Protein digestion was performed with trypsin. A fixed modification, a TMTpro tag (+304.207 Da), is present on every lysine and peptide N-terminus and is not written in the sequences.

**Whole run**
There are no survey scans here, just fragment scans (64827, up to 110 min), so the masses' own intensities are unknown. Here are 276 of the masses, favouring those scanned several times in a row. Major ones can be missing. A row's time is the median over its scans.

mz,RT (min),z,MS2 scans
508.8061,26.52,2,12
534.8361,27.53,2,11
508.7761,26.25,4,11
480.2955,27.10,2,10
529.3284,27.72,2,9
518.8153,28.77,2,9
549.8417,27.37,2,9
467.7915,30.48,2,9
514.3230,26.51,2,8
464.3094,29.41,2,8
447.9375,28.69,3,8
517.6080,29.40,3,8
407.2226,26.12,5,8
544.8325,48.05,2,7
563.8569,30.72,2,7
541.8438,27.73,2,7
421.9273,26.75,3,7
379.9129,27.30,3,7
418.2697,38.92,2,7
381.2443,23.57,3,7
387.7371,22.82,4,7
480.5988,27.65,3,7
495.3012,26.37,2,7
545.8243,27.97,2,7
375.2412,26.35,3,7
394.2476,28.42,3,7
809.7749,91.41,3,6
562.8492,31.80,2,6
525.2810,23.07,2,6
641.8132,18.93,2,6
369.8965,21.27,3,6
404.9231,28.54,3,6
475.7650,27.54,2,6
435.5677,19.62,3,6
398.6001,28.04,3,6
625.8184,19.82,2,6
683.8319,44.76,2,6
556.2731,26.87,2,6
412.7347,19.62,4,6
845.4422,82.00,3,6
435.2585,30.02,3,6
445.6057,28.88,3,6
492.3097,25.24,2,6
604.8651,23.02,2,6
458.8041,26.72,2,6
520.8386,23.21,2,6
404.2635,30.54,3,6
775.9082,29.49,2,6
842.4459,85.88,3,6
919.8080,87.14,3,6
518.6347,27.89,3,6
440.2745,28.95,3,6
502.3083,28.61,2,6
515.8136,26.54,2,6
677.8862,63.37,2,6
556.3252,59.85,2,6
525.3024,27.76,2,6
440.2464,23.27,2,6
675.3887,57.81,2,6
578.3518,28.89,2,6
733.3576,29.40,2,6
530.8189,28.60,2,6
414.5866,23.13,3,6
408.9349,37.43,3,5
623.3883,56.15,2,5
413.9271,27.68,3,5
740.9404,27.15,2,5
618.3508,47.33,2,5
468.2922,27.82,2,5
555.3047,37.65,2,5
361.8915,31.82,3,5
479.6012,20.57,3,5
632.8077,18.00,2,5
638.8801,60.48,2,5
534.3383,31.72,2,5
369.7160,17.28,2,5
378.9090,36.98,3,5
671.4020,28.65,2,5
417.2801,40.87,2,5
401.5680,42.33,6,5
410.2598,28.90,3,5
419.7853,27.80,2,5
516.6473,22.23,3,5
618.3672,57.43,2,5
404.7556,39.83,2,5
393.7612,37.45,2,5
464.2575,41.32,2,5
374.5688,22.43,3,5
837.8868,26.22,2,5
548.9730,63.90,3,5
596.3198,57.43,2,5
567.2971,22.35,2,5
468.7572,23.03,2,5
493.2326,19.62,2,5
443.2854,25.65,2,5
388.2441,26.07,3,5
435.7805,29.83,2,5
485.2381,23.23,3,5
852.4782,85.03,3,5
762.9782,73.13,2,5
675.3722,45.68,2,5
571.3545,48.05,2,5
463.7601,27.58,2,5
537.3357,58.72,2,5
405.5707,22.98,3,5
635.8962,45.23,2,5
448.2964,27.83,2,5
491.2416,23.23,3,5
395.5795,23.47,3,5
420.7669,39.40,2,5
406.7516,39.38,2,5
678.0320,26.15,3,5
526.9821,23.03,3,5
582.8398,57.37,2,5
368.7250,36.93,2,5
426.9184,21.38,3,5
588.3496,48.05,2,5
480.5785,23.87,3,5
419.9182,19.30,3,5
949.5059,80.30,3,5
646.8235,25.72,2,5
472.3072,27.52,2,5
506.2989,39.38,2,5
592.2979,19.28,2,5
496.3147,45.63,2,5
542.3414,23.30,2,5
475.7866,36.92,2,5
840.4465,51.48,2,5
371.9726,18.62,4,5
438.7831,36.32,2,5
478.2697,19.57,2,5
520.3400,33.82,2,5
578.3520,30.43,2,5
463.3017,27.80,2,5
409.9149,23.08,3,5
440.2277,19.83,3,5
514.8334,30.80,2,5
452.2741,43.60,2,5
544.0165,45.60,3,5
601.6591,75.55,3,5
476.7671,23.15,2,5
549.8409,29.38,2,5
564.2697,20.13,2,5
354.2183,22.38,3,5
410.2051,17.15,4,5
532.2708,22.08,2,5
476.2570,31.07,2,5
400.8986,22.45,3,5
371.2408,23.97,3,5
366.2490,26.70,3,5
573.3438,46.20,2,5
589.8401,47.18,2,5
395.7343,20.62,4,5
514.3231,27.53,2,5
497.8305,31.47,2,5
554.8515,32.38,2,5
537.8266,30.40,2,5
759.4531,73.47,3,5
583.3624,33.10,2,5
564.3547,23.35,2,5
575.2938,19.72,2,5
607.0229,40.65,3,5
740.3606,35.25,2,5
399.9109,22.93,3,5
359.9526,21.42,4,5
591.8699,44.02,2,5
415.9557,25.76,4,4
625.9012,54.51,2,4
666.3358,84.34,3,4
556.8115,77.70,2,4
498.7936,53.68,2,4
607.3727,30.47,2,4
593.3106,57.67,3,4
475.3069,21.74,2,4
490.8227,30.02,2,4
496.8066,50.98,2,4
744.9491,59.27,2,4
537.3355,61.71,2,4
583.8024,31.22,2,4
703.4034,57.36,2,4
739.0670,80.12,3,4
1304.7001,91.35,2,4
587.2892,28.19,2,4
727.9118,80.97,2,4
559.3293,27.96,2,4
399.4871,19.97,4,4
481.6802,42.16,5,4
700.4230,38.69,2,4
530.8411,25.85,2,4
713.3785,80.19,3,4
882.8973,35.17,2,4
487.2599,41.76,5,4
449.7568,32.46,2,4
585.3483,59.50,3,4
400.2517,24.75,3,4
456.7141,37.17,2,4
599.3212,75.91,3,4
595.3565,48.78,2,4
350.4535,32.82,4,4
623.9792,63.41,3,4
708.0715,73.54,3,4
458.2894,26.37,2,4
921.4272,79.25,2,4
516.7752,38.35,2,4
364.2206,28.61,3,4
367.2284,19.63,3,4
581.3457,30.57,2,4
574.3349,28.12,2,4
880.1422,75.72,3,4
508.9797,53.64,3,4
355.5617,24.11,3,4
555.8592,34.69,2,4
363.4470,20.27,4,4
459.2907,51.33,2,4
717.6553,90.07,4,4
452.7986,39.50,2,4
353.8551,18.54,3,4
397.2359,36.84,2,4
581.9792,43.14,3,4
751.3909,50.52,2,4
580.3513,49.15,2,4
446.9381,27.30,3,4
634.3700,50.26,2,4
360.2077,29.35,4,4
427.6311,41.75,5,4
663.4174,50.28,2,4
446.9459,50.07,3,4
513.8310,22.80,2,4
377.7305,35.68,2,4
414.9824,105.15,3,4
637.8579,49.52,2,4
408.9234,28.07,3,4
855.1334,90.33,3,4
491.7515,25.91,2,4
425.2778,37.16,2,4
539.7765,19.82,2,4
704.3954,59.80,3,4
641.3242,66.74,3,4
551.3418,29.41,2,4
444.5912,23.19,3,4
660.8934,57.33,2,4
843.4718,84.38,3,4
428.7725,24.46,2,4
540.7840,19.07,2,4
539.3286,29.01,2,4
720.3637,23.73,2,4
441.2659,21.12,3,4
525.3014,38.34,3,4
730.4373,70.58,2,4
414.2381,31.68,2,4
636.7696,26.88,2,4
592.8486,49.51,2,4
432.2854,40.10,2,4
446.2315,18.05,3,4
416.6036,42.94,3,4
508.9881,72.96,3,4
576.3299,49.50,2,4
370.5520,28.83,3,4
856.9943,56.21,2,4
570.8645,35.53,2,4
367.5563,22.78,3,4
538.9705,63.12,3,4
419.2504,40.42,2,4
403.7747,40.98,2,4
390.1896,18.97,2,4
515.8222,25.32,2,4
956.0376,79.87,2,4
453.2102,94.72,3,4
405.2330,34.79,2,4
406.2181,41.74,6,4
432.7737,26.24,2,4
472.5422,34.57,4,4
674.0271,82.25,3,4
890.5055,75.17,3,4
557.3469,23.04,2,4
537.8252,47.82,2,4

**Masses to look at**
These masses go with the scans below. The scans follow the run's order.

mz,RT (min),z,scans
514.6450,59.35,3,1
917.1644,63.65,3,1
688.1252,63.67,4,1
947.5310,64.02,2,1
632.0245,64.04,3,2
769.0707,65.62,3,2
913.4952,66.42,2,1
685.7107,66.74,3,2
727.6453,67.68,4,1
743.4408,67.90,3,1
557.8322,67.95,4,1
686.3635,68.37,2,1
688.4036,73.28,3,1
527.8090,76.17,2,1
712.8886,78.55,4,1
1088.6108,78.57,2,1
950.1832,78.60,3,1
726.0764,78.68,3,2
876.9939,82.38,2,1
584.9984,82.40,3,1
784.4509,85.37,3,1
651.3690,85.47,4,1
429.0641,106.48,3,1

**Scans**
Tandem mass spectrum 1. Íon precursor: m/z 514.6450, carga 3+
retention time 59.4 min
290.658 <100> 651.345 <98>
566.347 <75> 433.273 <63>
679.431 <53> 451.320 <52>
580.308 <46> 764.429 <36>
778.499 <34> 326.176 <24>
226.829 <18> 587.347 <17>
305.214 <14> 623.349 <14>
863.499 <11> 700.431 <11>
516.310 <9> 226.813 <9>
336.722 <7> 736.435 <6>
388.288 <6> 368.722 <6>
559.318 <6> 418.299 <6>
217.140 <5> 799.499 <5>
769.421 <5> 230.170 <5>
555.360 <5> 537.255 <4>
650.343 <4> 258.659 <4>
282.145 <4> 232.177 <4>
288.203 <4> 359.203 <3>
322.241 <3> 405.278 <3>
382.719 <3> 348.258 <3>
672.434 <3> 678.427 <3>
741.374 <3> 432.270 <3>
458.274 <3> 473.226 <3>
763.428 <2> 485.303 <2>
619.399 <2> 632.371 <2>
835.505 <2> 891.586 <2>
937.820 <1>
Possible peptides:
  QM(ox)AIVLDK, probability 0.99
Fragment matches: 451.320 -> y(1), 566.347 -> y(2), 679.431 -> y(3), 778.499 -> y(4), 891.586 -> y(5), 433.273 -> b(1), 580.308 -> b(2), 651.345 -> b(3), 764.429 -> b(4), 863.499 -> b(5), 516.310 -> b(2)-CH4SO, 587.347 -> b(3)-CH4SO, 700.431 -> b(4)-CH4SO, 799.499 -> b(5)-CH4SO, 405.278 -> a(1), 623.349 -> a(3), 736.435 -> a(4), 835.505 -> a(5), 305.214 -> intact tag

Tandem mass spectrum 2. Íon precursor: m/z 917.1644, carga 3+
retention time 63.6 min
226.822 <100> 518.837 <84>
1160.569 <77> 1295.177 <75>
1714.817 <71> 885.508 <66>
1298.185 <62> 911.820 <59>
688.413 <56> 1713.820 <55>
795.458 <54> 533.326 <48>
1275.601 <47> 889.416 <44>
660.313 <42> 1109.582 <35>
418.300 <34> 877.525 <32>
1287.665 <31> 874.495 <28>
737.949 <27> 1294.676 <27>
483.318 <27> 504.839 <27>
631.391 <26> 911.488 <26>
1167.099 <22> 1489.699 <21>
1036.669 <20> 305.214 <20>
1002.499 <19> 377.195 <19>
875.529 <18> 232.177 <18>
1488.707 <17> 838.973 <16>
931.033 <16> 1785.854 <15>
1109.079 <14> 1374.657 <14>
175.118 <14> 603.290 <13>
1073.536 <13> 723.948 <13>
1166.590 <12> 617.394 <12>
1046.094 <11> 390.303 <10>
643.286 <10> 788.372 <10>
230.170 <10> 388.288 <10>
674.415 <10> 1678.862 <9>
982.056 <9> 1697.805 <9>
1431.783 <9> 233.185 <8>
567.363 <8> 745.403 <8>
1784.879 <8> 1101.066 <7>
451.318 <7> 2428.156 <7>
Possible peptides:
  IDKAPQNVDSALTQGPEMAR, probability 0.99
Fragment matches: 175.118 -> y(1), 377.195 -> y(3), 603.290 -> y(5), 660.313 -> y(6), 788.372 -> y(7), 889.416 -> y(8), 1002.499 -> y(9), 1073.536 -> y(10), 1160.569 -> y(11), 1275.601 -> y(12), 1374.657 -> y(13), 1488.707 -> y(14), 1713.820 -> y(16), 1784.879 -> y(17), 1109.079 -> y(18)++, 1166.590 -> y(19)++, 418.300 -> b(1), 533.326 -> b(2), 483.318 -> b(3)++, 1036.669 -> b(4), 518.837 -> b(4)++, 567.363 -> b(5)++, 631.391 -> b(6)++, 688.413 -> b(7)++, 737.949 -> b(8)++, 795.458 -> b(9)++, 838.973 -> b(10)++, 874.495 -> b(11)++, 931.033 -> b(12)++, 643.286 -> y(6)-NH3, 390.303 -> a(1), 911.488 -> parent-NH3+++, 305.214 -> intact tag, 911.820 -> parent-NH3+++ 13C, 1109.582 -> y(18)++ 13C, 1167.099 -> y(19)++ 13C, 1489.699 -> y(14) 13C, 1714.817 -> y(16) 13C

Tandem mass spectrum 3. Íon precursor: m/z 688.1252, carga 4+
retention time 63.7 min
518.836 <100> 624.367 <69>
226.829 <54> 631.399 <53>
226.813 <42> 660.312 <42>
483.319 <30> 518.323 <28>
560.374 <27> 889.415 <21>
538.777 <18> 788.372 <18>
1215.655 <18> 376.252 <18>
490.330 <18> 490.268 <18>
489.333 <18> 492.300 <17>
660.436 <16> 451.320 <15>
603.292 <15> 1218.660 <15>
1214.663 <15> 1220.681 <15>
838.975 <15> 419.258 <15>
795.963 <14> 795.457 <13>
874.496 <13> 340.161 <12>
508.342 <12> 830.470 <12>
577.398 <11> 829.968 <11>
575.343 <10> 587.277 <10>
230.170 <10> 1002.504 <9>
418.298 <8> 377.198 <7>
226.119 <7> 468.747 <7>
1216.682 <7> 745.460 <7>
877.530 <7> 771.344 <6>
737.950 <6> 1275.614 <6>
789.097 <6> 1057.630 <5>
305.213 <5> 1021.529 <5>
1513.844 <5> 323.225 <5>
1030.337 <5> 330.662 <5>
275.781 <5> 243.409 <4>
The same neutral mass as scan 2, in a different charge state and at about the same time. Recurring here: scan 2's b(11)++, y(3), y(5), y(6), y(7), y(8), y(9) and y(12).
Possible peptides:
  IDKAPQNVDSALTQGPEMAR, probability 0.99
Fragment matches: 377.198 -> y(3), 603.292 -> y(5), 660.312 -> y(6), 330.662 -> y(6)++, 788.372 -> y(7), 889.415 -> y(8), 1002.504 -> y(9), 1275.614 -> y(12), 418.298 -> b(1), 483.319 -> b(3)++, 518.836 -> b(4)++, 631.399 -> b(6)++, 737.950 -> b(8)++, 795.457 -> b(9)++, 838.975 -> b(10)++, 874.496 -> b(11)++, 771.344 -> y(7)-NH3, 829.968 -> b(10)-H2O++, 830.470 -> b(10)-NH3++, 340.161 -> internal-PQN, 305.213 -> intact tag, 795.963 -> b(9)++ 13C

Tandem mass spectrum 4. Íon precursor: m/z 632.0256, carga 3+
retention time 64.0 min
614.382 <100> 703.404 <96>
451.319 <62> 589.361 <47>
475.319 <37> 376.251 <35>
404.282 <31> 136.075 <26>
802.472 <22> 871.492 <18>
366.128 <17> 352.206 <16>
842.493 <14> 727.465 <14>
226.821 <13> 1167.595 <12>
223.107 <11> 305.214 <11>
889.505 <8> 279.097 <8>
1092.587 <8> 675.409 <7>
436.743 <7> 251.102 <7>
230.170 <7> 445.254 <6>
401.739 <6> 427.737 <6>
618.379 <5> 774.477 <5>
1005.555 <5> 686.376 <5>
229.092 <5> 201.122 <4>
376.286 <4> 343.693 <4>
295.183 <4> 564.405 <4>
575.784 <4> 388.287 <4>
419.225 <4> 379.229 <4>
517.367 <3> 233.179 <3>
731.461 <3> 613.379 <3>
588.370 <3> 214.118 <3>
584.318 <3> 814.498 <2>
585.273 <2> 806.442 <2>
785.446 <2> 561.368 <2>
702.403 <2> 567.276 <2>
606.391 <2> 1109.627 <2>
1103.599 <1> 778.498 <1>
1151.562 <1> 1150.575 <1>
Possible peptides:
  AVNNVSYDIYK, probability 0.99
Fragment matches: 451.319 -> y(1), 614.382 -> y(2), 727.465 -> y(3), 842.493 -> y(4), 1005.555 -> y(5), 1092.587 -> y(6), 376.251 -> b(1), 475.319 -> b(2), 589.361 -> b(3), 703.404 -> b(4), 802.472 -> b(5), 889.505 -> b(6), 1167.595 -> b(8), 686.376 -> b(4)-NH3, 785.446 -> b(5)-NH3, 871.492 -> b(6)-H2O, 1150.575 -> b(8)-NH3, 561.368 -> a(3), 675.409 -> a(4), 774.477 -> a(5), 214.118 -> internal-VN, 223.107 -> internal-SY-CO, 229.092 -> internal-NN, 251.102 -> internal-SY, 279.097 -> internal-YD, 366.128 -> internal-SYD, 136.075 -> imm. Y, 305.214 -> intact tag

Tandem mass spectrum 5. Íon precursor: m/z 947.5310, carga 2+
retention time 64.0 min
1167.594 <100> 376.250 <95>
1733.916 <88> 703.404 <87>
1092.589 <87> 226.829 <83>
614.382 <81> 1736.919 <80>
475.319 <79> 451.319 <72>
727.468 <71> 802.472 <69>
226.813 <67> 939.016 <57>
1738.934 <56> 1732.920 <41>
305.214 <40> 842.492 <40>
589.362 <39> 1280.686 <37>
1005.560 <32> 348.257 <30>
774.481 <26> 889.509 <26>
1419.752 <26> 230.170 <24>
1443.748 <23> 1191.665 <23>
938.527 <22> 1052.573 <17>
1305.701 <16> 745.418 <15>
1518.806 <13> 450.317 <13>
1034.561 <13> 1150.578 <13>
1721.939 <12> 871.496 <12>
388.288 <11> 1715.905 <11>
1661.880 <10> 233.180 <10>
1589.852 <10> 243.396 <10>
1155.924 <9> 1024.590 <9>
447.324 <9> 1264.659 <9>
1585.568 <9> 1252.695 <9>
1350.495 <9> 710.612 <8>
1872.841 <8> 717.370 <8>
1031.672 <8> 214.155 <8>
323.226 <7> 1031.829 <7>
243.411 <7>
Same neutral mass as scan 4, at another charge and at about the same time. The peaks in common include that scan's b(6), b(8), y(1), y(2), y(3), y(4), y(5) and y(6).
Possible peptides:
  AVNNVSYDIYK, probability 0.99
Fragment matches: 451.319 -> y(1), 614.382 -> y(2), 727.468 -> y(3), 842.492 -> y(4), 1005.560 -> y(5), 1092.589 -> y(6), 1191.665 -> y(7), 1305.701 -> y(8), 1419.752 -> y(9), 1518.806 -> y(10), 376.250 -> b(1), 475.319 -> b(2), 589.362 -> b(3), 703.404 -> b(4), 802.472 -> b(5), 889.509 -> b(6), 1052.573 -> b(7), 1167.594 -> b(8), 1280.686 -> b(9), 1443.748 -> b(10), 871.496 -> b(6)-H2O, 1034.561 -> b(7)-H2O, 1150.578 -> b(8)-NH3, 348.257 -> a(1), 447.324 -> a(2), 774.481 -> a(5), 938.527 -> parent-H2O++, 939.016 -> parent-NH3++, 305.214 -> intact tag

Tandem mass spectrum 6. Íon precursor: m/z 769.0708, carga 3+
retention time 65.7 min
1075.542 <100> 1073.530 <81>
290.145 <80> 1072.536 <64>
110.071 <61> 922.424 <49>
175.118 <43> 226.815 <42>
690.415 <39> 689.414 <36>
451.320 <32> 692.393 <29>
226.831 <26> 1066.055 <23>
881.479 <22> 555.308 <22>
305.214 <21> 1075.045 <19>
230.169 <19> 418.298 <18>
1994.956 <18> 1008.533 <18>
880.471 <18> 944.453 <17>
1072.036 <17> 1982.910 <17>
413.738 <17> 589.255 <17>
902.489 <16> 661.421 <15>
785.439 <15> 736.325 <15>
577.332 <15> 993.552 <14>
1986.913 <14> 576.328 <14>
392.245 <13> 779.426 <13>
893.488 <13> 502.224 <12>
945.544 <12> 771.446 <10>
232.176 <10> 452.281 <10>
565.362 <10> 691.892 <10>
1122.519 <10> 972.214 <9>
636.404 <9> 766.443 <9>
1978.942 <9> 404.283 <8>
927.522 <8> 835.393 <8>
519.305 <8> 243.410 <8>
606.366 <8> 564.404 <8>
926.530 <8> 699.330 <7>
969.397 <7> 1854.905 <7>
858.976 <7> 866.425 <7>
Possible peptides:
  LTMEKGDSVFSPDDR, probability 0.99
Fragment matches: 175.118 -> y(1), 290.145 -> y(2), 502.224 -> y(4), 589.255 -> y(5), 736.325 -> y(6), 835.393 -> y(7), 922.424 -> y(8), 944.453 -> y(14)++, 418.298 -> b(1), 779.426 -> b(4), 606.366 -> b(5)++, 692.393 -> b(7)++, 785.439 -> b(9)++, 858.976 -> b(10)++, 902.489 -> b(11)++, 1008.533 -> b(13)++, 1066.055 -> b(14)++, 893.488 -> b(11)-H2O++, 305.214 -> intact tag

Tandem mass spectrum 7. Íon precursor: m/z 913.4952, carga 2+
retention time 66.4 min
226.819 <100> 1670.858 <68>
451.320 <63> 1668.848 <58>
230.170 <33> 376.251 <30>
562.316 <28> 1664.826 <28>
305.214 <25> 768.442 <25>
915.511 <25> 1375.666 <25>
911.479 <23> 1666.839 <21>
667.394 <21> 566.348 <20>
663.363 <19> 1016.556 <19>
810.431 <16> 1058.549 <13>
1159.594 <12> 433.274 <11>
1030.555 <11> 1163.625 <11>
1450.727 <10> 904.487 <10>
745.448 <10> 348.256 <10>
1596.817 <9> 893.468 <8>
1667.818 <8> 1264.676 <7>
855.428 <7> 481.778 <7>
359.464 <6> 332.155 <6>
Possible peptides:
  AGQ(deam)TFTFTTDK, probability 0.99
Fragment matches: 451.320 -> y(1), 566.348 -> y(2), 667.394 -> y(3), 768.442 -> y(4), 915.511 -> y(5), 1016.556 -> y(6), 1163.625 -> y(7), 1264.676 -> y(8), 1450.727 -> y(10), 376.251 -> b(1), 433.274 -> b(2), 562.316 -> b(3), 663.363 -> b(4), 810.431 -> b(5), 911.479 -> b(6), 1058.549 -> b(7), 1159.594 -> b(8), 1375.666 -> b(10), 893.468 -> b(6)-H2O, 348.256 -> a(1), 1030.555 -> a(7), 904.487 -> parent-H2O++, 305.214 -> intact tag

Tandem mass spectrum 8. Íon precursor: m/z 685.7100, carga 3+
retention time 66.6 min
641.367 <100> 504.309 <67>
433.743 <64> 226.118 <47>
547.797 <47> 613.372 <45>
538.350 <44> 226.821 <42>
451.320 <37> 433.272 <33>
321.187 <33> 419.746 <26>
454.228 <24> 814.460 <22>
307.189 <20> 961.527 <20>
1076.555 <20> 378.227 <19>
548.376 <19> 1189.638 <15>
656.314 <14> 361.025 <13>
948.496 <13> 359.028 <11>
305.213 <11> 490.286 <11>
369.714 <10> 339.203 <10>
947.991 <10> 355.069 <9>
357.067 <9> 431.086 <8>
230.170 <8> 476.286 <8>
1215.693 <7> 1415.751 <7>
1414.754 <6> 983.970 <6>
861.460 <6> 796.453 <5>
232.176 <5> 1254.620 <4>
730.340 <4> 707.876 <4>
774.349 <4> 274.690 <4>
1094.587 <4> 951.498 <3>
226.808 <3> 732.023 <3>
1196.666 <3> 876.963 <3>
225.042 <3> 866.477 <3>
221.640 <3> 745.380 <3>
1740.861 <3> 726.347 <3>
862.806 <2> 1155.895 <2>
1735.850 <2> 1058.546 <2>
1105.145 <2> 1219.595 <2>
Possible peptides:
  QAHPQIDFEFSK, probability 0.99
Fragment matches: 451.320 -> y(1), 538.350 -> y(2), 814.460 -> y(4), 961.527 -> y(5), 1076.555 -> y(6), 1189.638 -> y(7), 1414.754 -> y(9), 707.876 -> y(9)++, 433.272 -> b(1), 504.309 -> b(2), 641.367 -> b(3), 321.187 -> b(3)++, 369.714 -> b(4)++, 866.477 -> b(5), 433.743 -> b(5)++, 490.286 -> b(6)++, 1094.587 -> b(7), 547.797 -> b(7)++, 796.453 -> y(4)-H2O, 1058.546 -> y(6)-H2O, 613.372 -> a(3), 226.118 -> internal-PQ, 339.203 -> internal-PQI, 454.228 -> internal-PQID, 730.340 -> internal-PQIDFE, 305.213 -> intact tag, 1415.751 -> y(9) 13C

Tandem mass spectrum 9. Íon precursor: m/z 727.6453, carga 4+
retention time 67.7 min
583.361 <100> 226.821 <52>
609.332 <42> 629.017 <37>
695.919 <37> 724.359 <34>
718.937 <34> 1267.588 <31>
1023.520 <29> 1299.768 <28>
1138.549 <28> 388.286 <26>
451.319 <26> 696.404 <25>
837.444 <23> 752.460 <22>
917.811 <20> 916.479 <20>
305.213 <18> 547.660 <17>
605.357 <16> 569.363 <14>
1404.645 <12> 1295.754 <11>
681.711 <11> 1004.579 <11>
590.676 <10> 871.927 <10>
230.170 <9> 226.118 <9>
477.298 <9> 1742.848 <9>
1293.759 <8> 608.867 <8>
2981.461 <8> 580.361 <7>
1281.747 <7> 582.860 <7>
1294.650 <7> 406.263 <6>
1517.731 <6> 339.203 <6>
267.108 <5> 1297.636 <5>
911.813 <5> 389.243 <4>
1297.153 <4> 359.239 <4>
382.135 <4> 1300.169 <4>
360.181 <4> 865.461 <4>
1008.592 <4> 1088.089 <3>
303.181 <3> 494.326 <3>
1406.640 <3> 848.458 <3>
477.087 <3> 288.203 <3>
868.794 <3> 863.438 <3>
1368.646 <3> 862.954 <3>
Possible peptides:
  TAQQKPQLHEDWIDSYALR, probability 0.99
Fragment matches: 288.203 -> y(2), 359.239 -> y(3), 609.332 -> y(5), 724.359 -> y(6), 837.444 -> y(7), 1023.520 -> y(8), 1138.549 -> y(9), 1267.588 -> y(10), 1404.645 -> y(11), 1517.731 -> y(12), 1742.848 -> y(14), 871.927 -> y(14)++, 1088.089 -> y(15)++, 406.263 -> b(1), 477.298 -> b(2), 605.357 -> b(3), 583.361 -> b(5)++, 695.919 -> b(7)++, 752.460 -> b(8)++, 547.660 -> b(9)+++, 590.676 -> b(10)+++, 629.017 -> b(11)+++, 911.813 -> b(18)+++, 226.118 -> internal-PQ, 267.108 -> internal-HE, 339.203 -> internal-PQL, 382.135 -> internal-HED, 305.213 -> intact tag

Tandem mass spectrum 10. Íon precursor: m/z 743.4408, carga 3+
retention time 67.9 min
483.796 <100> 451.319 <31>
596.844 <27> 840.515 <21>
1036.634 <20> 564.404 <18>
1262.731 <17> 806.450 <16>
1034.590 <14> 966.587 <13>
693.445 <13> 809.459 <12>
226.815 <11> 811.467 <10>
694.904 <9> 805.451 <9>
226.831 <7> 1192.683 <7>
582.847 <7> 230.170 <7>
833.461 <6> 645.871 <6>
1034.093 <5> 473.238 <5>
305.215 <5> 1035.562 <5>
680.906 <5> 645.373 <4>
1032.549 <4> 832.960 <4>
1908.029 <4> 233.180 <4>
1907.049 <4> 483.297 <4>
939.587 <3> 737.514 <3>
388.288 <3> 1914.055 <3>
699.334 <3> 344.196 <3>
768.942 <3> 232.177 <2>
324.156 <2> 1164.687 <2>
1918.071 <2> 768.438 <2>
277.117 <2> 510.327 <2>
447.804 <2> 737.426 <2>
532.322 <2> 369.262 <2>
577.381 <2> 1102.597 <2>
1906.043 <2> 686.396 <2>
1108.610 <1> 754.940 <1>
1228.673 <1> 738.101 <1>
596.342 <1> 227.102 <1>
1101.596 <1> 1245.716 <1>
Possible peptides:
  KNDPEPVFEIK, probability 0.99
Fragment matches: 451.319 -> y(1), 564.404 -> y(2), 693.445 -> y(3), 840.515 -> y(4), 939.587 -> y(5), 1036.634 -> y(6), 1262.731 -> y(8), 737.514 -> b(1), 369.262 -> b(1)++, 966.587 -> b(3), 483.796 -> b(3)++, 532.322 -> b(4)++, 1192.683 -> b(5), 596.844 -> b(5)++, 645.373 -> b(6)++, 694.904 -> b(7)++, 768.438 -> b(8)++, 832.960 -> b(9)++, 686.396 -> b(7)-NH3++, 1164.687 -> a(5), 227.102 -> internal-PE, 277.117 -> internal-FE, 324.156 -> internal-PEP, 344.196 -> internal-PVF, 473.238 -> internal-EPVF, 699.334 -> internal-PEPVFE, 305.215 -> intact tag, 645.871 -> b(6)++ 13C, 768.942 -> b(8)++ 13C, 833.461 -> b(9)++ 13C

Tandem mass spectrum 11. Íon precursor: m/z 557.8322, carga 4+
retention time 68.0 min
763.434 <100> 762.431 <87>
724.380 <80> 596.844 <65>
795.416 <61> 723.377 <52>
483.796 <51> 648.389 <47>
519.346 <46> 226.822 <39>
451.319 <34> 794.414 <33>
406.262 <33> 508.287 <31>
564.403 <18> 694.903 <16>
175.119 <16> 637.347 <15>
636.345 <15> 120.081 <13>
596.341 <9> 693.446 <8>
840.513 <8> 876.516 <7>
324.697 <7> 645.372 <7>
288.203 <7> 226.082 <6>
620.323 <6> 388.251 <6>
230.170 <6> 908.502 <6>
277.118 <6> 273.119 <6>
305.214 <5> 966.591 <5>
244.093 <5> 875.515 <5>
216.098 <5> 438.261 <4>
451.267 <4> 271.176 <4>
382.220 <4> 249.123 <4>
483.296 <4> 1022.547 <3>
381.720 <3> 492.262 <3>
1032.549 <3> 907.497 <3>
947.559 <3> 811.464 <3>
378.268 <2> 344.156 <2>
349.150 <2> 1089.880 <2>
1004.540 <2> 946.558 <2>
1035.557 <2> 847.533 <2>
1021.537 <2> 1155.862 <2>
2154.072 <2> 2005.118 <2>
Same neutral mass as scan 10, in a different charge state and at about the same time. Shared peaks include that scan's b(3)++, b(5)++, b(6)++, b(7)++, y(1), y(2), y(3) and y(4).
Possible peptides:
  KNDPEPVFEIK, probability 0.99
Fragment matches: 451.319 -> y(1), 564.403 -> y(2), 693.446 -> y(3), 840.513 -> y(4), 966.591 -> b(3), 483.796 -> b(3)++, 596.844 -> b(5)++, 645.372 -> b(6)++, 694.903 -> b(7)++, 120.081 -> imm. F, 305.214 -> intact tag
Probably co-isolated: TLENLASQGYIR/3 at m/z 556.98, with 175.119 -> y(1), 288.203 -> y(2), 451.267 -> y(3), 508.287 -> y(4), 519.346 -> b(2), 636.345 -> y(5), 648.389 -> b(3), 723.377 -> y(6), 762.431 -> b(4), 794.414 -> y(7), 875.515 -> b(5), 907.497 -> y(8), 946.558 -> b(6), 1021.537 -> y(9)

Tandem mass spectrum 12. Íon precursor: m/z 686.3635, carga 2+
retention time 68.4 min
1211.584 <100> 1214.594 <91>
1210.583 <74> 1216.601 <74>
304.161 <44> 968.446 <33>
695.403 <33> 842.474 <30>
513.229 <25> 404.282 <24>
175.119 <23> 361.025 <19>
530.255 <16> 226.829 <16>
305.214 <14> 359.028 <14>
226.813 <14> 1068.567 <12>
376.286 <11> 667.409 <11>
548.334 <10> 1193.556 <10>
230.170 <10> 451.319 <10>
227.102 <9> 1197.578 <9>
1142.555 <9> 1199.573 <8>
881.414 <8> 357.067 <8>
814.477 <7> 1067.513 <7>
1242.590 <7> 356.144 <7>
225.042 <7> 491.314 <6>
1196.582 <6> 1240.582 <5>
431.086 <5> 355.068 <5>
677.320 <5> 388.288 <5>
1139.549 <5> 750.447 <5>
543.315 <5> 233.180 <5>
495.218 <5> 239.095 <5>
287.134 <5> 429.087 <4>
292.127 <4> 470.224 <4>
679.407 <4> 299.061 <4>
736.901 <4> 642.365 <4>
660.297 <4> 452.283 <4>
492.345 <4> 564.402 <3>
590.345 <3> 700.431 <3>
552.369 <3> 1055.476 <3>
Possible peptides:
  VSGFFPEER, probability 0.99
Fragment matches: 175.119 -> y(1), 304.161 -> y(2), 530.255 -> y(4), 677.320 -> y(5), 881.414 -> y(7), 968.446 -> y(8), 404.282 -> b(1), 491.314 -> b(2), 548.334 -> b(3), 695.403 -> b(4), 842.474 -> b(5), 1068.567 -> b(7), 287.134 -> y(2)-NH3, 513.229 -> y(4)-NH3, 660.297 -> y(5)-NH3, 376.286 -> a(1), 667.409 -> a(4), 814.477 -> a(5), 292.127 -> internal-SGF, 356.144 -> internal-PEE, 305.214 -> intact tag

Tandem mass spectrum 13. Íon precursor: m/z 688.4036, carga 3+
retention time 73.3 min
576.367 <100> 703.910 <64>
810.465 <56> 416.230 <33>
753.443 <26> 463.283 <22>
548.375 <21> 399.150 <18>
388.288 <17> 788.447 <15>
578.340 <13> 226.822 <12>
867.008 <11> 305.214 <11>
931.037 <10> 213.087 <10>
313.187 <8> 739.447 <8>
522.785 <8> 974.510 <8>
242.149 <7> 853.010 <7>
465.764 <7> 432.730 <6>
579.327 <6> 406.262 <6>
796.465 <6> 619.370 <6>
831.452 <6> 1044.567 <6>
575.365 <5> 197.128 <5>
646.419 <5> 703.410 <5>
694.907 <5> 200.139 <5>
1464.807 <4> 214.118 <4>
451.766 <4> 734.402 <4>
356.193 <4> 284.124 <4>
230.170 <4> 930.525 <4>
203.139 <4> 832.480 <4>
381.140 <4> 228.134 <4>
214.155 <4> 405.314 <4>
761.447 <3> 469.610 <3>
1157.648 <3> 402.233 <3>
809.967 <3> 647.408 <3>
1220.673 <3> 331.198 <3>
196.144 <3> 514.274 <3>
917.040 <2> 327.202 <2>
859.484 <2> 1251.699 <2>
Possible peptides:
  TGIPDADKVNIQIA, probability 0.99
Fragment matches: 203.139 -> y(2), 331.198 -> y(3), 406.262 -> b(1), 463.283 -> b(2), 576.367 -> b(3), 788.447 -> b(5), 859.484 -> b(6), 974.510 -> b(7), 703.910 -> b(8)++, 753.443 -> b(9)++, 810.465 -> b(10)++, 867.008 -> b(11)++, 931.037 -> b(12)++, 313.187 -> y(3)-H2O, 694.907 -> b(8)-H2O++, 548.375 -> a(3), 200.139 -> internal-NI-CO, 213.087 -> internal-PD, 214.118 -> internal-VN, 214.155 -> internal-IQ-CO, 228.134 -> internal-NI, 242.149 -> internal-IQ, 284.124 -> internal-PDA, 327.202 -> internal-VNI, 356.193 -> internal-NIQ, 399.150 -> internal-PDAD, 619.370 -> internal-ADK, 646.419 -> internal-KVN, 647.408 -> internal-DKV, 734.402 -> internal-DADK, 761.447 -> internal-DKVN, 831.452 -> internal-PDADK, 930.525 -> internal-PDADKV, 305.214 -> intact tag

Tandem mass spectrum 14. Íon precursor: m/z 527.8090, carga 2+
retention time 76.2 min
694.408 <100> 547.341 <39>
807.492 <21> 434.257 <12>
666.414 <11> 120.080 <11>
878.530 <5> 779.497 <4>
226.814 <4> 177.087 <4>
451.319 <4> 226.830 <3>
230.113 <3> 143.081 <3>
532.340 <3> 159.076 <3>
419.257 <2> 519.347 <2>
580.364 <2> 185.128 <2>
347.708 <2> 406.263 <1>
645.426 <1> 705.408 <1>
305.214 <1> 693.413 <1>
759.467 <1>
Possible peptides:
  ELFIAAS, probability 0.95
Fragment matches: 177.087 -> y(2), 434.257 -> b(1), 547.341 -> b(2), 694.408 -> b(3), 807.492 -> b(4), 878.530 -> b(5), 159.076 -> y(2)-H2O, 230.113 -> y(3)-H2O, 406.263 -> a(1), 519.347 -> a(2), 666.414 -> a(3), 779.497 -> a(4), 143.081 -> internal-AA, 185.128 -> internal-IA, 120.080 -> imm. F, 305.214 -> intact tag

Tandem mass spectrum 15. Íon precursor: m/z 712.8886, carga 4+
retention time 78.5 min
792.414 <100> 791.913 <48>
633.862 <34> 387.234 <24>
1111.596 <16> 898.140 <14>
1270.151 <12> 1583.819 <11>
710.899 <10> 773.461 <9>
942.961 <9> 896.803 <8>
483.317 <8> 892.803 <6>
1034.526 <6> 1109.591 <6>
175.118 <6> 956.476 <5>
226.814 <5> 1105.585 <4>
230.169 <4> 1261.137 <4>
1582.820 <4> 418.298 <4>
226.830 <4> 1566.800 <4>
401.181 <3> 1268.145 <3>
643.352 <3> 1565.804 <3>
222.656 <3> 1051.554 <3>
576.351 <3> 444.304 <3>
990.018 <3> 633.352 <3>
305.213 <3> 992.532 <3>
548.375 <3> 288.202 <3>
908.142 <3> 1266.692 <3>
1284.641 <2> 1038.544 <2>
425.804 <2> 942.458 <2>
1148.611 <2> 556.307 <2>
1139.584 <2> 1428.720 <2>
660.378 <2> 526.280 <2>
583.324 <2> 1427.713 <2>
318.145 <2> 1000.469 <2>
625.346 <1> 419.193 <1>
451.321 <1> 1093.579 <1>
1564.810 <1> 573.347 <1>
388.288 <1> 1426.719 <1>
Possible peptides:
  LKDGEDPGYTLYDLSERLR, probability 0.99
Fragment matches: 175.118 -> y(1), 288.202 -> y(2), 444.304 -> y(3), 222.656 -> y(3)++, 573.347 -> y(4), 660.378 -> y(5), 773.461 -> y(6), 387.234 -> y(6)++, 1051.554 -> y(8), 526.280 -> y(8)++, 633.352 -> y(10)++, 1582.820 -> y(13), 791.913 -> y(13)++, 942.458 -> y(16)++, 418.298 -> b(1), 425.804 -> b(2)++, 483.317 -> b(3)++, 576.351 -> b(5)++, 633.862 -> b(6)++, 710.899 -> b(8)++, 1038.544 -> b(13)++, 643.352 -> y(5)-NH3, 1034.526 -> y(8)-NH3, 1564.810 -> y(13)-H2O, 1565.804 -> y(13)-NH3, 625.346 -> b(6)-NH3++, 318.145 -> internal-PGY, 419.193 -> internal-PGYT, 305.213 -> intact tag, 1566.800 -> y(13)-NH3 13C

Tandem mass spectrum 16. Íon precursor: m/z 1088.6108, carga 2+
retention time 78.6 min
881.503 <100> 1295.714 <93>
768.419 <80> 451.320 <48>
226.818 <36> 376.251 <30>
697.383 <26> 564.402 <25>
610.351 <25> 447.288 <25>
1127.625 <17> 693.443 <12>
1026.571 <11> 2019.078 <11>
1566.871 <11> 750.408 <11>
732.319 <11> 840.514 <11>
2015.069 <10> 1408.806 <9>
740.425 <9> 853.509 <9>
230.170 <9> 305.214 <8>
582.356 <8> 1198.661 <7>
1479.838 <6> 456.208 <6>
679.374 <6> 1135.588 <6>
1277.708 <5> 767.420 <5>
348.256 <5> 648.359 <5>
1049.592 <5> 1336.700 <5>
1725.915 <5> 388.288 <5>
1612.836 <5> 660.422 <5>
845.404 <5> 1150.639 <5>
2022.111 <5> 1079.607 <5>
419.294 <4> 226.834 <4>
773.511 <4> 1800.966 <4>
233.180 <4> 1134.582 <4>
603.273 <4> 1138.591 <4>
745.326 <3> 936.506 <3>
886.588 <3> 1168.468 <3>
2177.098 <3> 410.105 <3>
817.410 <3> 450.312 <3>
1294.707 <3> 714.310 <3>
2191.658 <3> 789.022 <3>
Possible peptides:
  AAYSALPATGEFEIK, probability 0.99
Fragment matches: 451.320 -> y(1), 564.402 -> y(2), 693.443 -> y(3), 840.514 -> y(4), 1026.571 -> y(6), 1127.625 -> y(7), 1198.661 -> y(8), 1295.714 -> y(9), 648.359 -> y(9)++, 1408.806 -> y(10), 1479.838 -> y(11), 740.425 -> y(11)++, 1566.871 -> y(12), 1800.966 -> y(14), 376.251 -> b(1), 447.288 -> b(2), 610.351 -> b(3), 697.383 -> b(4), 768.419 -> b(5), 881.503 -> b(6), 1049.592 -> b(8), 1150.639 -> b(9), 1336.700 -> b(11), 1277.708 -> y(9)-H2O, 679.374 -> b(4)-H2O, 750.408 -> b(5)-H2O, 348.256 -> a(1), 419.294 -> a(2), 582.356 -> a(3), 853.509 -> a(6), 1079.607 -> parent-H2O++, 456.208 -> internal-PATGE, 603.273 -> internal-PATGEF, 305.214 -> intact tag

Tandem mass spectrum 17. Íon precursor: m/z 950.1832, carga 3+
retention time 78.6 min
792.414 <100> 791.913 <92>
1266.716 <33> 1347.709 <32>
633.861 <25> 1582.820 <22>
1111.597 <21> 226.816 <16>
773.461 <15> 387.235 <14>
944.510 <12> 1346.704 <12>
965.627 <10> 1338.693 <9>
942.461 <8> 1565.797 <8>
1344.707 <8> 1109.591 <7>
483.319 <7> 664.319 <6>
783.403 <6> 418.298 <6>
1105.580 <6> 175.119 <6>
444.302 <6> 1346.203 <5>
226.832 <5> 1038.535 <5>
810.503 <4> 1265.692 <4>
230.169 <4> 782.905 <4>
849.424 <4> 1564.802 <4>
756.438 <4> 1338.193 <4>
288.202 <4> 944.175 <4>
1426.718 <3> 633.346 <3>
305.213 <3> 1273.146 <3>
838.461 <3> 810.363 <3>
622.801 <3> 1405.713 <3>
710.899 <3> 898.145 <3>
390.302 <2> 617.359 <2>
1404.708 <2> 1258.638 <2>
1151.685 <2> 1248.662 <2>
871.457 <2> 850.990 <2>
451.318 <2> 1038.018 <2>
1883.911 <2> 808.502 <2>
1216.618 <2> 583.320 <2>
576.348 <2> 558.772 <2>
The same neutral mass as scan 15, at another charge and at about the same time. Shared peaks include that scan's y(2), y(3), y(6), y(6)++, y(10)++, y(13), y(13)++ and y(16)++.
Possible peptides:
  LKDGEDPGYTLYDLSERLR, probability 0.99
Fragment matches: 175.119 -> y(1), 288.202 -> y(2), 444.302 -> y(3), 773.461 -> y(6), 387.235 -> y(6)++, 1265.692 -> y(10), 633.346 -> y(10)++, 1582.820 -> y(13), 791.913 -> y(13)++, 849.424 -> y(14)++, 1883.911 -> y(16), 942.461 -> y(16)++, 418.298 -> b(1), 965.627 -> b(3), 483.319 -> b(3)++, 1151.685 -> b(5), 576.348 -> b(5)++, 1266.716 -> b(6), 633.861 -> b(6)++, 710.899 -> b(8)++, 1038.535 -> b(13)++, 756.438 -> y(6)-NH3, 871.457 -> y(7)-NH3, 1248.662 -> y(10)-NH3, 1564.802 -> y(13)-H2O, 1565.797 -> y(13)-NH3, 782.905 -> y(13)-H2O++, 783.403 -> y(13)-NH3++, 390.302 -> a(1), 944.175 -> parent-H2O+++, 944.510 -> parent-NH3+++, 305.213 -> intact tag, 792.414 -> y(13)++ 13C

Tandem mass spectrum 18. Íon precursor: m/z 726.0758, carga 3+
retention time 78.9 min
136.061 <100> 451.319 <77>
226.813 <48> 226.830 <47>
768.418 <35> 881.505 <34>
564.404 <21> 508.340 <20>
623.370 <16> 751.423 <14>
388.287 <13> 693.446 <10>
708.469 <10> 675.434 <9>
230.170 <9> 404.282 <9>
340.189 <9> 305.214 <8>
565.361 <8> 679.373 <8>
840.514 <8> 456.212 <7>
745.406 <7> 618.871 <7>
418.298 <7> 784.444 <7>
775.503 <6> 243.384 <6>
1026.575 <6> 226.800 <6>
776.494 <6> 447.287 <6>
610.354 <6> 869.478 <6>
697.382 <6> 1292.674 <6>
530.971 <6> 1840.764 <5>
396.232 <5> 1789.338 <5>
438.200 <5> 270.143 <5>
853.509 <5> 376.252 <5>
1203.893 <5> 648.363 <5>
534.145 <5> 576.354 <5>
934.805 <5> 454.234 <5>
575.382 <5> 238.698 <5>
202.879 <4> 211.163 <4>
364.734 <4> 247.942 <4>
The same neutral mass as scan 16, in a different charge state and at about the same time. Recurring here: that scan's b(5), b(6), y(1), y(2), y(3), y(4), y(6) and y(9)++.
Possible peptides:
  AAYSALPATGEFEIK, probability 0.99
Fragment matches: 451.319 -> y(1), 564.404 -> y(2), 693.446 -> y(3), 840.514 -> y(4), 1026.575 -> y(6), 648.363 -> y(9)++, 376.252 -> b(1), 447.287 -> b(2), 610.354 -> b(3), 697.382 -> b(4), 768.418 -> b(5), 881.505 -> b(6), 675.434 -> y(3)-H2O, 679.373 -> b(4)-H2O, 853.509 -> a(6), 270.143 -> internal-PAT, 305.214 -> intact tag

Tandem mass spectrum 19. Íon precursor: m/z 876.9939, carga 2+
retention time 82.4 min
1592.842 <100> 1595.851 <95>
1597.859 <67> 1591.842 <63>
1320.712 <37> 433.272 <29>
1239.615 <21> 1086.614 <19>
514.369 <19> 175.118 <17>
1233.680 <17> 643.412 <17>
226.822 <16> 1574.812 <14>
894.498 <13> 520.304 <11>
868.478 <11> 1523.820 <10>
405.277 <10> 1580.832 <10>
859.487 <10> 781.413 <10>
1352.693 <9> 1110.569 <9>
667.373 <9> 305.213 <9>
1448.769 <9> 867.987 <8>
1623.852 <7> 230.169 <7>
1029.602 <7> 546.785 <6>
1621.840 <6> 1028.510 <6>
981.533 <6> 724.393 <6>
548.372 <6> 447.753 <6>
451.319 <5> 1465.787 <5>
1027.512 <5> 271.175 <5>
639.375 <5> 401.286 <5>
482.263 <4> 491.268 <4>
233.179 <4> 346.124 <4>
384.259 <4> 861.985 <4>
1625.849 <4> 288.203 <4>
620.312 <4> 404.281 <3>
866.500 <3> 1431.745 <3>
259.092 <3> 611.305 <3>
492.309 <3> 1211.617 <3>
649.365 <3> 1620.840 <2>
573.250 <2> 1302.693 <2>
Possible peptides:
  QSFGGLSEEILLR, probability 0.99
Fragment matches: 175.118 -> y(1), 288.203 -> y(2), 401.286 -> y(3), 514.369 -> y(4), 643.412 -> y(5), 859.487 -> y(7), 1086.614 -> y(10), 1233.680 -> y(11), 1320.712 -> y(12), 433.272 -> b(1), 520.304 -> b(2), 667.373 -> b(3), 724.393 -> b(4), 781.413 -> b(5), 894.498 -> b(6), 981.533 -> b(7), 1110.569 -> b(8), 1239.615 -> b(9), 1352.693 -> b(10), 1465.787 -> b(11), 271.175 -> y(2)-NH3, 384.259 -> y(3)-NH3, 1302.693 -> y(12)-H2O, 649.365 -> b(3)-H2O, 405.277 -> a(1), 492.309 -> a(2), 639.375 -> a(3), 866.500 -> a(6), 1211.617 -> a(9), 867.987 -> parent-H2O++, 868.478 -> parent-NH3++, 259.092 -> internal-EE, 346.124 -> internal-SEE, 305.213 -> intact tag

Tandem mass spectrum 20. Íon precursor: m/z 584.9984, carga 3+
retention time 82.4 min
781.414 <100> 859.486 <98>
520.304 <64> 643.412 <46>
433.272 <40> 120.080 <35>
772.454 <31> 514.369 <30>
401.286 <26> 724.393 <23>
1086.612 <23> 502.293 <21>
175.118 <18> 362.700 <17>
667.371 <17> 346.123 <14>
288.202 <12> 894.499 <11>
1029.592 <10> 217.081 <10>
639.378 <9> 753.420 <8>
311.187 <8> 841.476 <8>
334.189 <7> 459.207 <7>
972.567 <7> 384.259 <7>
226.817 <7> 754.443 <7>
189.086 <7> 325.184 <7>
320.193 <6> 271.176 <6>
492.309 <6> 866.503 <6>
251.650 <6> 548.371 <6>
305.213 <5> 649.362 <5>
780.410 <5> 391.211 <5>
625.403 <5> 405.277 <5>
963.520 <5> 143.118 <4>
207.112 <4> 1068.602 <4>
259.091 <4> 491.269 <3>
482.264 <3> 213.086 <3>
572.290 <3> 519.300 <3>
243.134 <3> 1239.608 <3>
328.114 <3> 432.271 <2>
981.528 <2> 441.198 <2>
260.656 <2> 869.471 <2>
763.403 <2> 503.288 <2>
Same neutral mass as scan 19, in a different charge state and at about the same time. The peaks in common include scan 19's b(9), y(1), y(2), y(3), y(4), y(5), y(7) and y(10).
Possible peptides:
  QSFGGLSEEILLR, probability 0.99
Fragment matches: 175.118 -> y(1), 288.202 -> y(2), 401.286 -> y(3), 514.369 -> y(4), 643.412 -> y(5), 772.454 -> y(6), 859.486 -> y(7), 972.567 -> y(8), 1029.592 -> y(9), 1086.612 -> y(10), 433.272 -> b(1), 520.304 -> b(2), 667.371 -> b(3), 724.393 -> b(4), 781.414 -> b(5), 894.499 -> b(6), 981.528 -> b(7), 1239.608 -> b(9), 271.176 -> y(2)-NH3, 384.259 -> y(3)-NH3, 625.403 -> y(5)-H2O, 754.443 -> y(6)-H2O, 841.476 -> y(7)-H2O, 1068.602 -> y(10)-H2O, 502.293 -> b(2)-H2O, 649.362 -> b(3)-H2O, 763.403 -> b(5)-H2O, 963.520 -> b(7)-H2O, 405.277 -> a(1), 492.309 -> a(2), 639.378 -> a(3), 753.420 -> a(5), 866.503 -> a(6), 189.086 -> internal-SE-CO, 217.081 -> internal-SE, 243.134 -> internal-EI, 259.091 -> internal-EE, 328.114 -> internal-SEE-H2O, 346.123 -> internal-SEE, 459.207 -> internal-LSEE, 120.080 -> imm. F, 305.213 -> intact tag

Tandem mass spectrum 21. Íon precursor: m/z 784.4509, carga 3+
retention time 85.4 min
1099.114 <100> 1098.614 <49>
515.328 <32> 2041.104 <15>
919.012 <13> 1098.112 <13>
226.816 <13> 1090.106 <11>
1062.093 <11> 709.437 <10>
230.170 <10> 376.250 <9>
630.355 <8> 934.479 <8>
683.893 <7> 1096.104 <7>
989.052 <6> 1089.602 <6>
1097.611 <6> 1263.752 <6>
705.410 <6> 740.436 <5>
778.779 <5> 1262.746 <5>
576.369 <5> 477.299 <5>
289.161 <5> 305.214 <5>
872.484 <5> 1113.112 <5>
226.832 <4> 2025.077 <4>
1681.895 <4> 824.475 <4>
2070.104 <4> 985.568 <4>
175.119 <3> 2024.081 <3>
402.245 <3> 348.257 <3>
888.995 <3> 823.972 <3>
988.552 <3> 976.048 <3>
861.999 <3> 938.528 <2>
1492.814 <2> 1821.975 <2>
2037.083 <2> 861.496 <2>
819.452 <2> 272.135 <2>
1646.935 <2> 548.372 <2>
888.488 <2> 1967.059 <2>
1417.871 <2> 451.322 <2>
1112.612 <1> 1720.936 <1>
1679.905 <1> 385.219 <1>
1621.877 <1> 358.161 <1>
Possible peptides:
  ATVENDKLLEDLLGGR, probability 0.99
Fragment matches: 175.119 -> y(1), 289.161 -> y(3), 402.245 -> y(4), 515.328 -> y(5), 630.355 -> y(6), 872.484 -> y(8), 985.568 -> y(9), 1417.871 -> y(10), 709.437 -> y(10)++, 1646.935 -> y(12), 823.972 -> y(12)++, 888.488 -> y(13)++, 988.552 -> y(15)++, 376.250 -> b(1), 477.299 -> b(2), 576.369 -> b(3), 705.410 -> b(4), 819.452 -> b(5), 934.479 -> b(6), 683.893 -> b(7)++, 740.436 -> b(8)++, 861.496 -> b(10)++, 919.012 -> b(11)++, 272.135 -> y(3)-NH3, 385.219 -> y(4)-NH3, 348.257 -> a(1), 548.372 -> a(3), 778.779 -> parent-NH3+++, 358.161 -> internal-LED, 305.214 -> intact tag, 824.475 -> y(12)++ 13C, 861.999 -> b(10)++ 13C, 888.995 -> y(13)++ 13C

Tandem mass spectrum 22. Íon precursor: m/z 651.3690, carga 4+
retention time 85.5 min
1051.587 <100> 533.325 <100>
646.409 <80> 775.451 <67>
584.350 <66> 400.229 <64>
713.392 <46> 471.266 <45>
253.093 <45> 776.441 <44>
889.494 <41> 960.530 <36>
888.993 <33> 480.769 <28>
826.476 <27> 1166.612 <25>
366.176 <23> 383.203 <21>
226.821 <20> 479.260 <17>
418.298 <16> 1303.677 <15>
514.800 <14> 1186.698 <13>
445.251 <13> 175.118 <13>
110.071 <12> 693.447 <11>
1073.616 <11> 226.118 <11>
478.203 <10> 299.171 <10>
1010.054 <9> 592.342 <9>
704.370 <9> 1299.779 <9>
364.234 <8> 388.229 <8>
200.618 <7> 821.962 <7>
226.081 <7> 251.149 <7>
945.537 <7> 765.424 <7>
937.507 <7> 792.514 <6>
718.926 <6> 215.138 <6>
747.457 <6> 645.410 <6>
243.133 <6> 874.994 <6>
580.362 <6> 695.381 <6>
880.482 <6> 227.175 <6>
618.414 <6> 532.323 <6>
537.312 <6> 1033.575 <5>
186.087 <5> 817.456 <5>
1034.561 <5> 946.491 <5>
Possible peptides:
  LDLENAILIHDPQLELAPQR, probability 0.99
Fragment matches: 175.118 -> y(1), 400.229 -> y(3), 200.618 -> y(3)++, 471.266 -> y(4), 584.350 -> y(5), 713.392 -> y(6), 826.476 -> y(7), 1051.587 -> y(9), 1166.612 -> y(10), 1303.677 -> y(11), 765.424 -> y(13)++, 821.962 -> y(14)++, 418.298 -> b(1), 533.325 -> b(2), 646.409 -> b(3), 775.451 -> b(4), 889.494 -> b(5), 960.530 -> b(6), 1073.616 -> b(7), 1186.698 -> b(8), 1299.779 -> b(9), 718.926 -> b(10)++, 776.441 -> b(11)++, 888.993 -> b(13)++, 945.537 -> b(14)++, 1010.054 -> b(15)++, 383.203 -> y(3)-NH3, 695.381 -> y(6)-H2O, 937.507 -> y(8)-NH3, 1033.575 -> y(9)-H2O, 1034.561 -> y(9)-NH3, 880.482 -> b(13)-NH3++, 618.414 -> a(3), 747.457 -> a(4), 186.087 -> internal-NA, 215.138 -> internal-LE-CO, 226.118 -> internal-PQ, 227.175 -> internal-IL, 243.133 -> internal-LE, 251.149 -> internal-IH, 253.093 -> internal-HD, 299.171 -> internal-NAI, 364.234 -> internal-LIH, 366.176 -> internal-IHD, 478.203 -> internal-HDPQ, 479.260 -> internal-LIHD, 110.071 -> imm. H

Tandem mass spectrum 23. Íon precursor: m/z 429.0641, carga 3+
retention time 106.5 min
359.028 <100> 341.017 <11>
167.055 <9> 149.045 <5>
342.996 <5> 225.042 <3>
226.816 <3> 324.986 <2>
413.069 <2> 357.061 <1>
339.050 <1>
Possible peptides: no peptide assigned

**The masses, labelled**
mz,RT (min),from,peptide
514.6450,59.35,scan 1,QM(ox)AIVLDK
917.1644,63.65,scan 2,IDKAPQNVDSALTQGPEMAR
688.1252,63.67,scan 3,IDKAPQNVDSALTQGPEMAR
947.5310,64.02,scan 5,AVNNVSYDIYK
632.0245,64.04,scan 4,AVNNVSYDIYK
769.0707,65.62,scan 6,LTMEKGDSVFSPDDR
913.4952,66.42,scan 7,AGQ(deam)TFTFTTDK
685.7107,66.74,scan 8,QAHPQIDFEFSK
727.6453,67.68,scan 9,TAQQKPQLHEDWIDSYALR
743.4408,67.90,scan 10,KNDPEPVFEIK
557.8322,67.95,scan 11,KNDPEPVFEIK
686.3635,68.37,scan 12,VSGFFPEER
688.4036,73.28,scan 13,TGIPDADKVNIQIA
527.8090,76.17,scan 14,ELFIAAS
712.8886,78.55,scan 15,LKDGEDPGYTLYDLSERLR
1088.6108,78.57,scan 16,AAYSALPATGEFEIK
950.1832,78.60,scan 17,LKDGEDPGYTLYDLSERLR
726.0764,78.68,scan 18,AAYSALPATGEFEIK
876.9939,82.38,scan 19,QSFGGLSEEILLR
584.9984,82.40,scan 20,QSFGGLSEEILLR
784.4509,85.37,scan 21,ATVENDKLLEDLLGGR
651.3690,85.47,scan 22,LDLENAILIHDPQLELAPQR
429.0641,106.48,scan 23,not assigned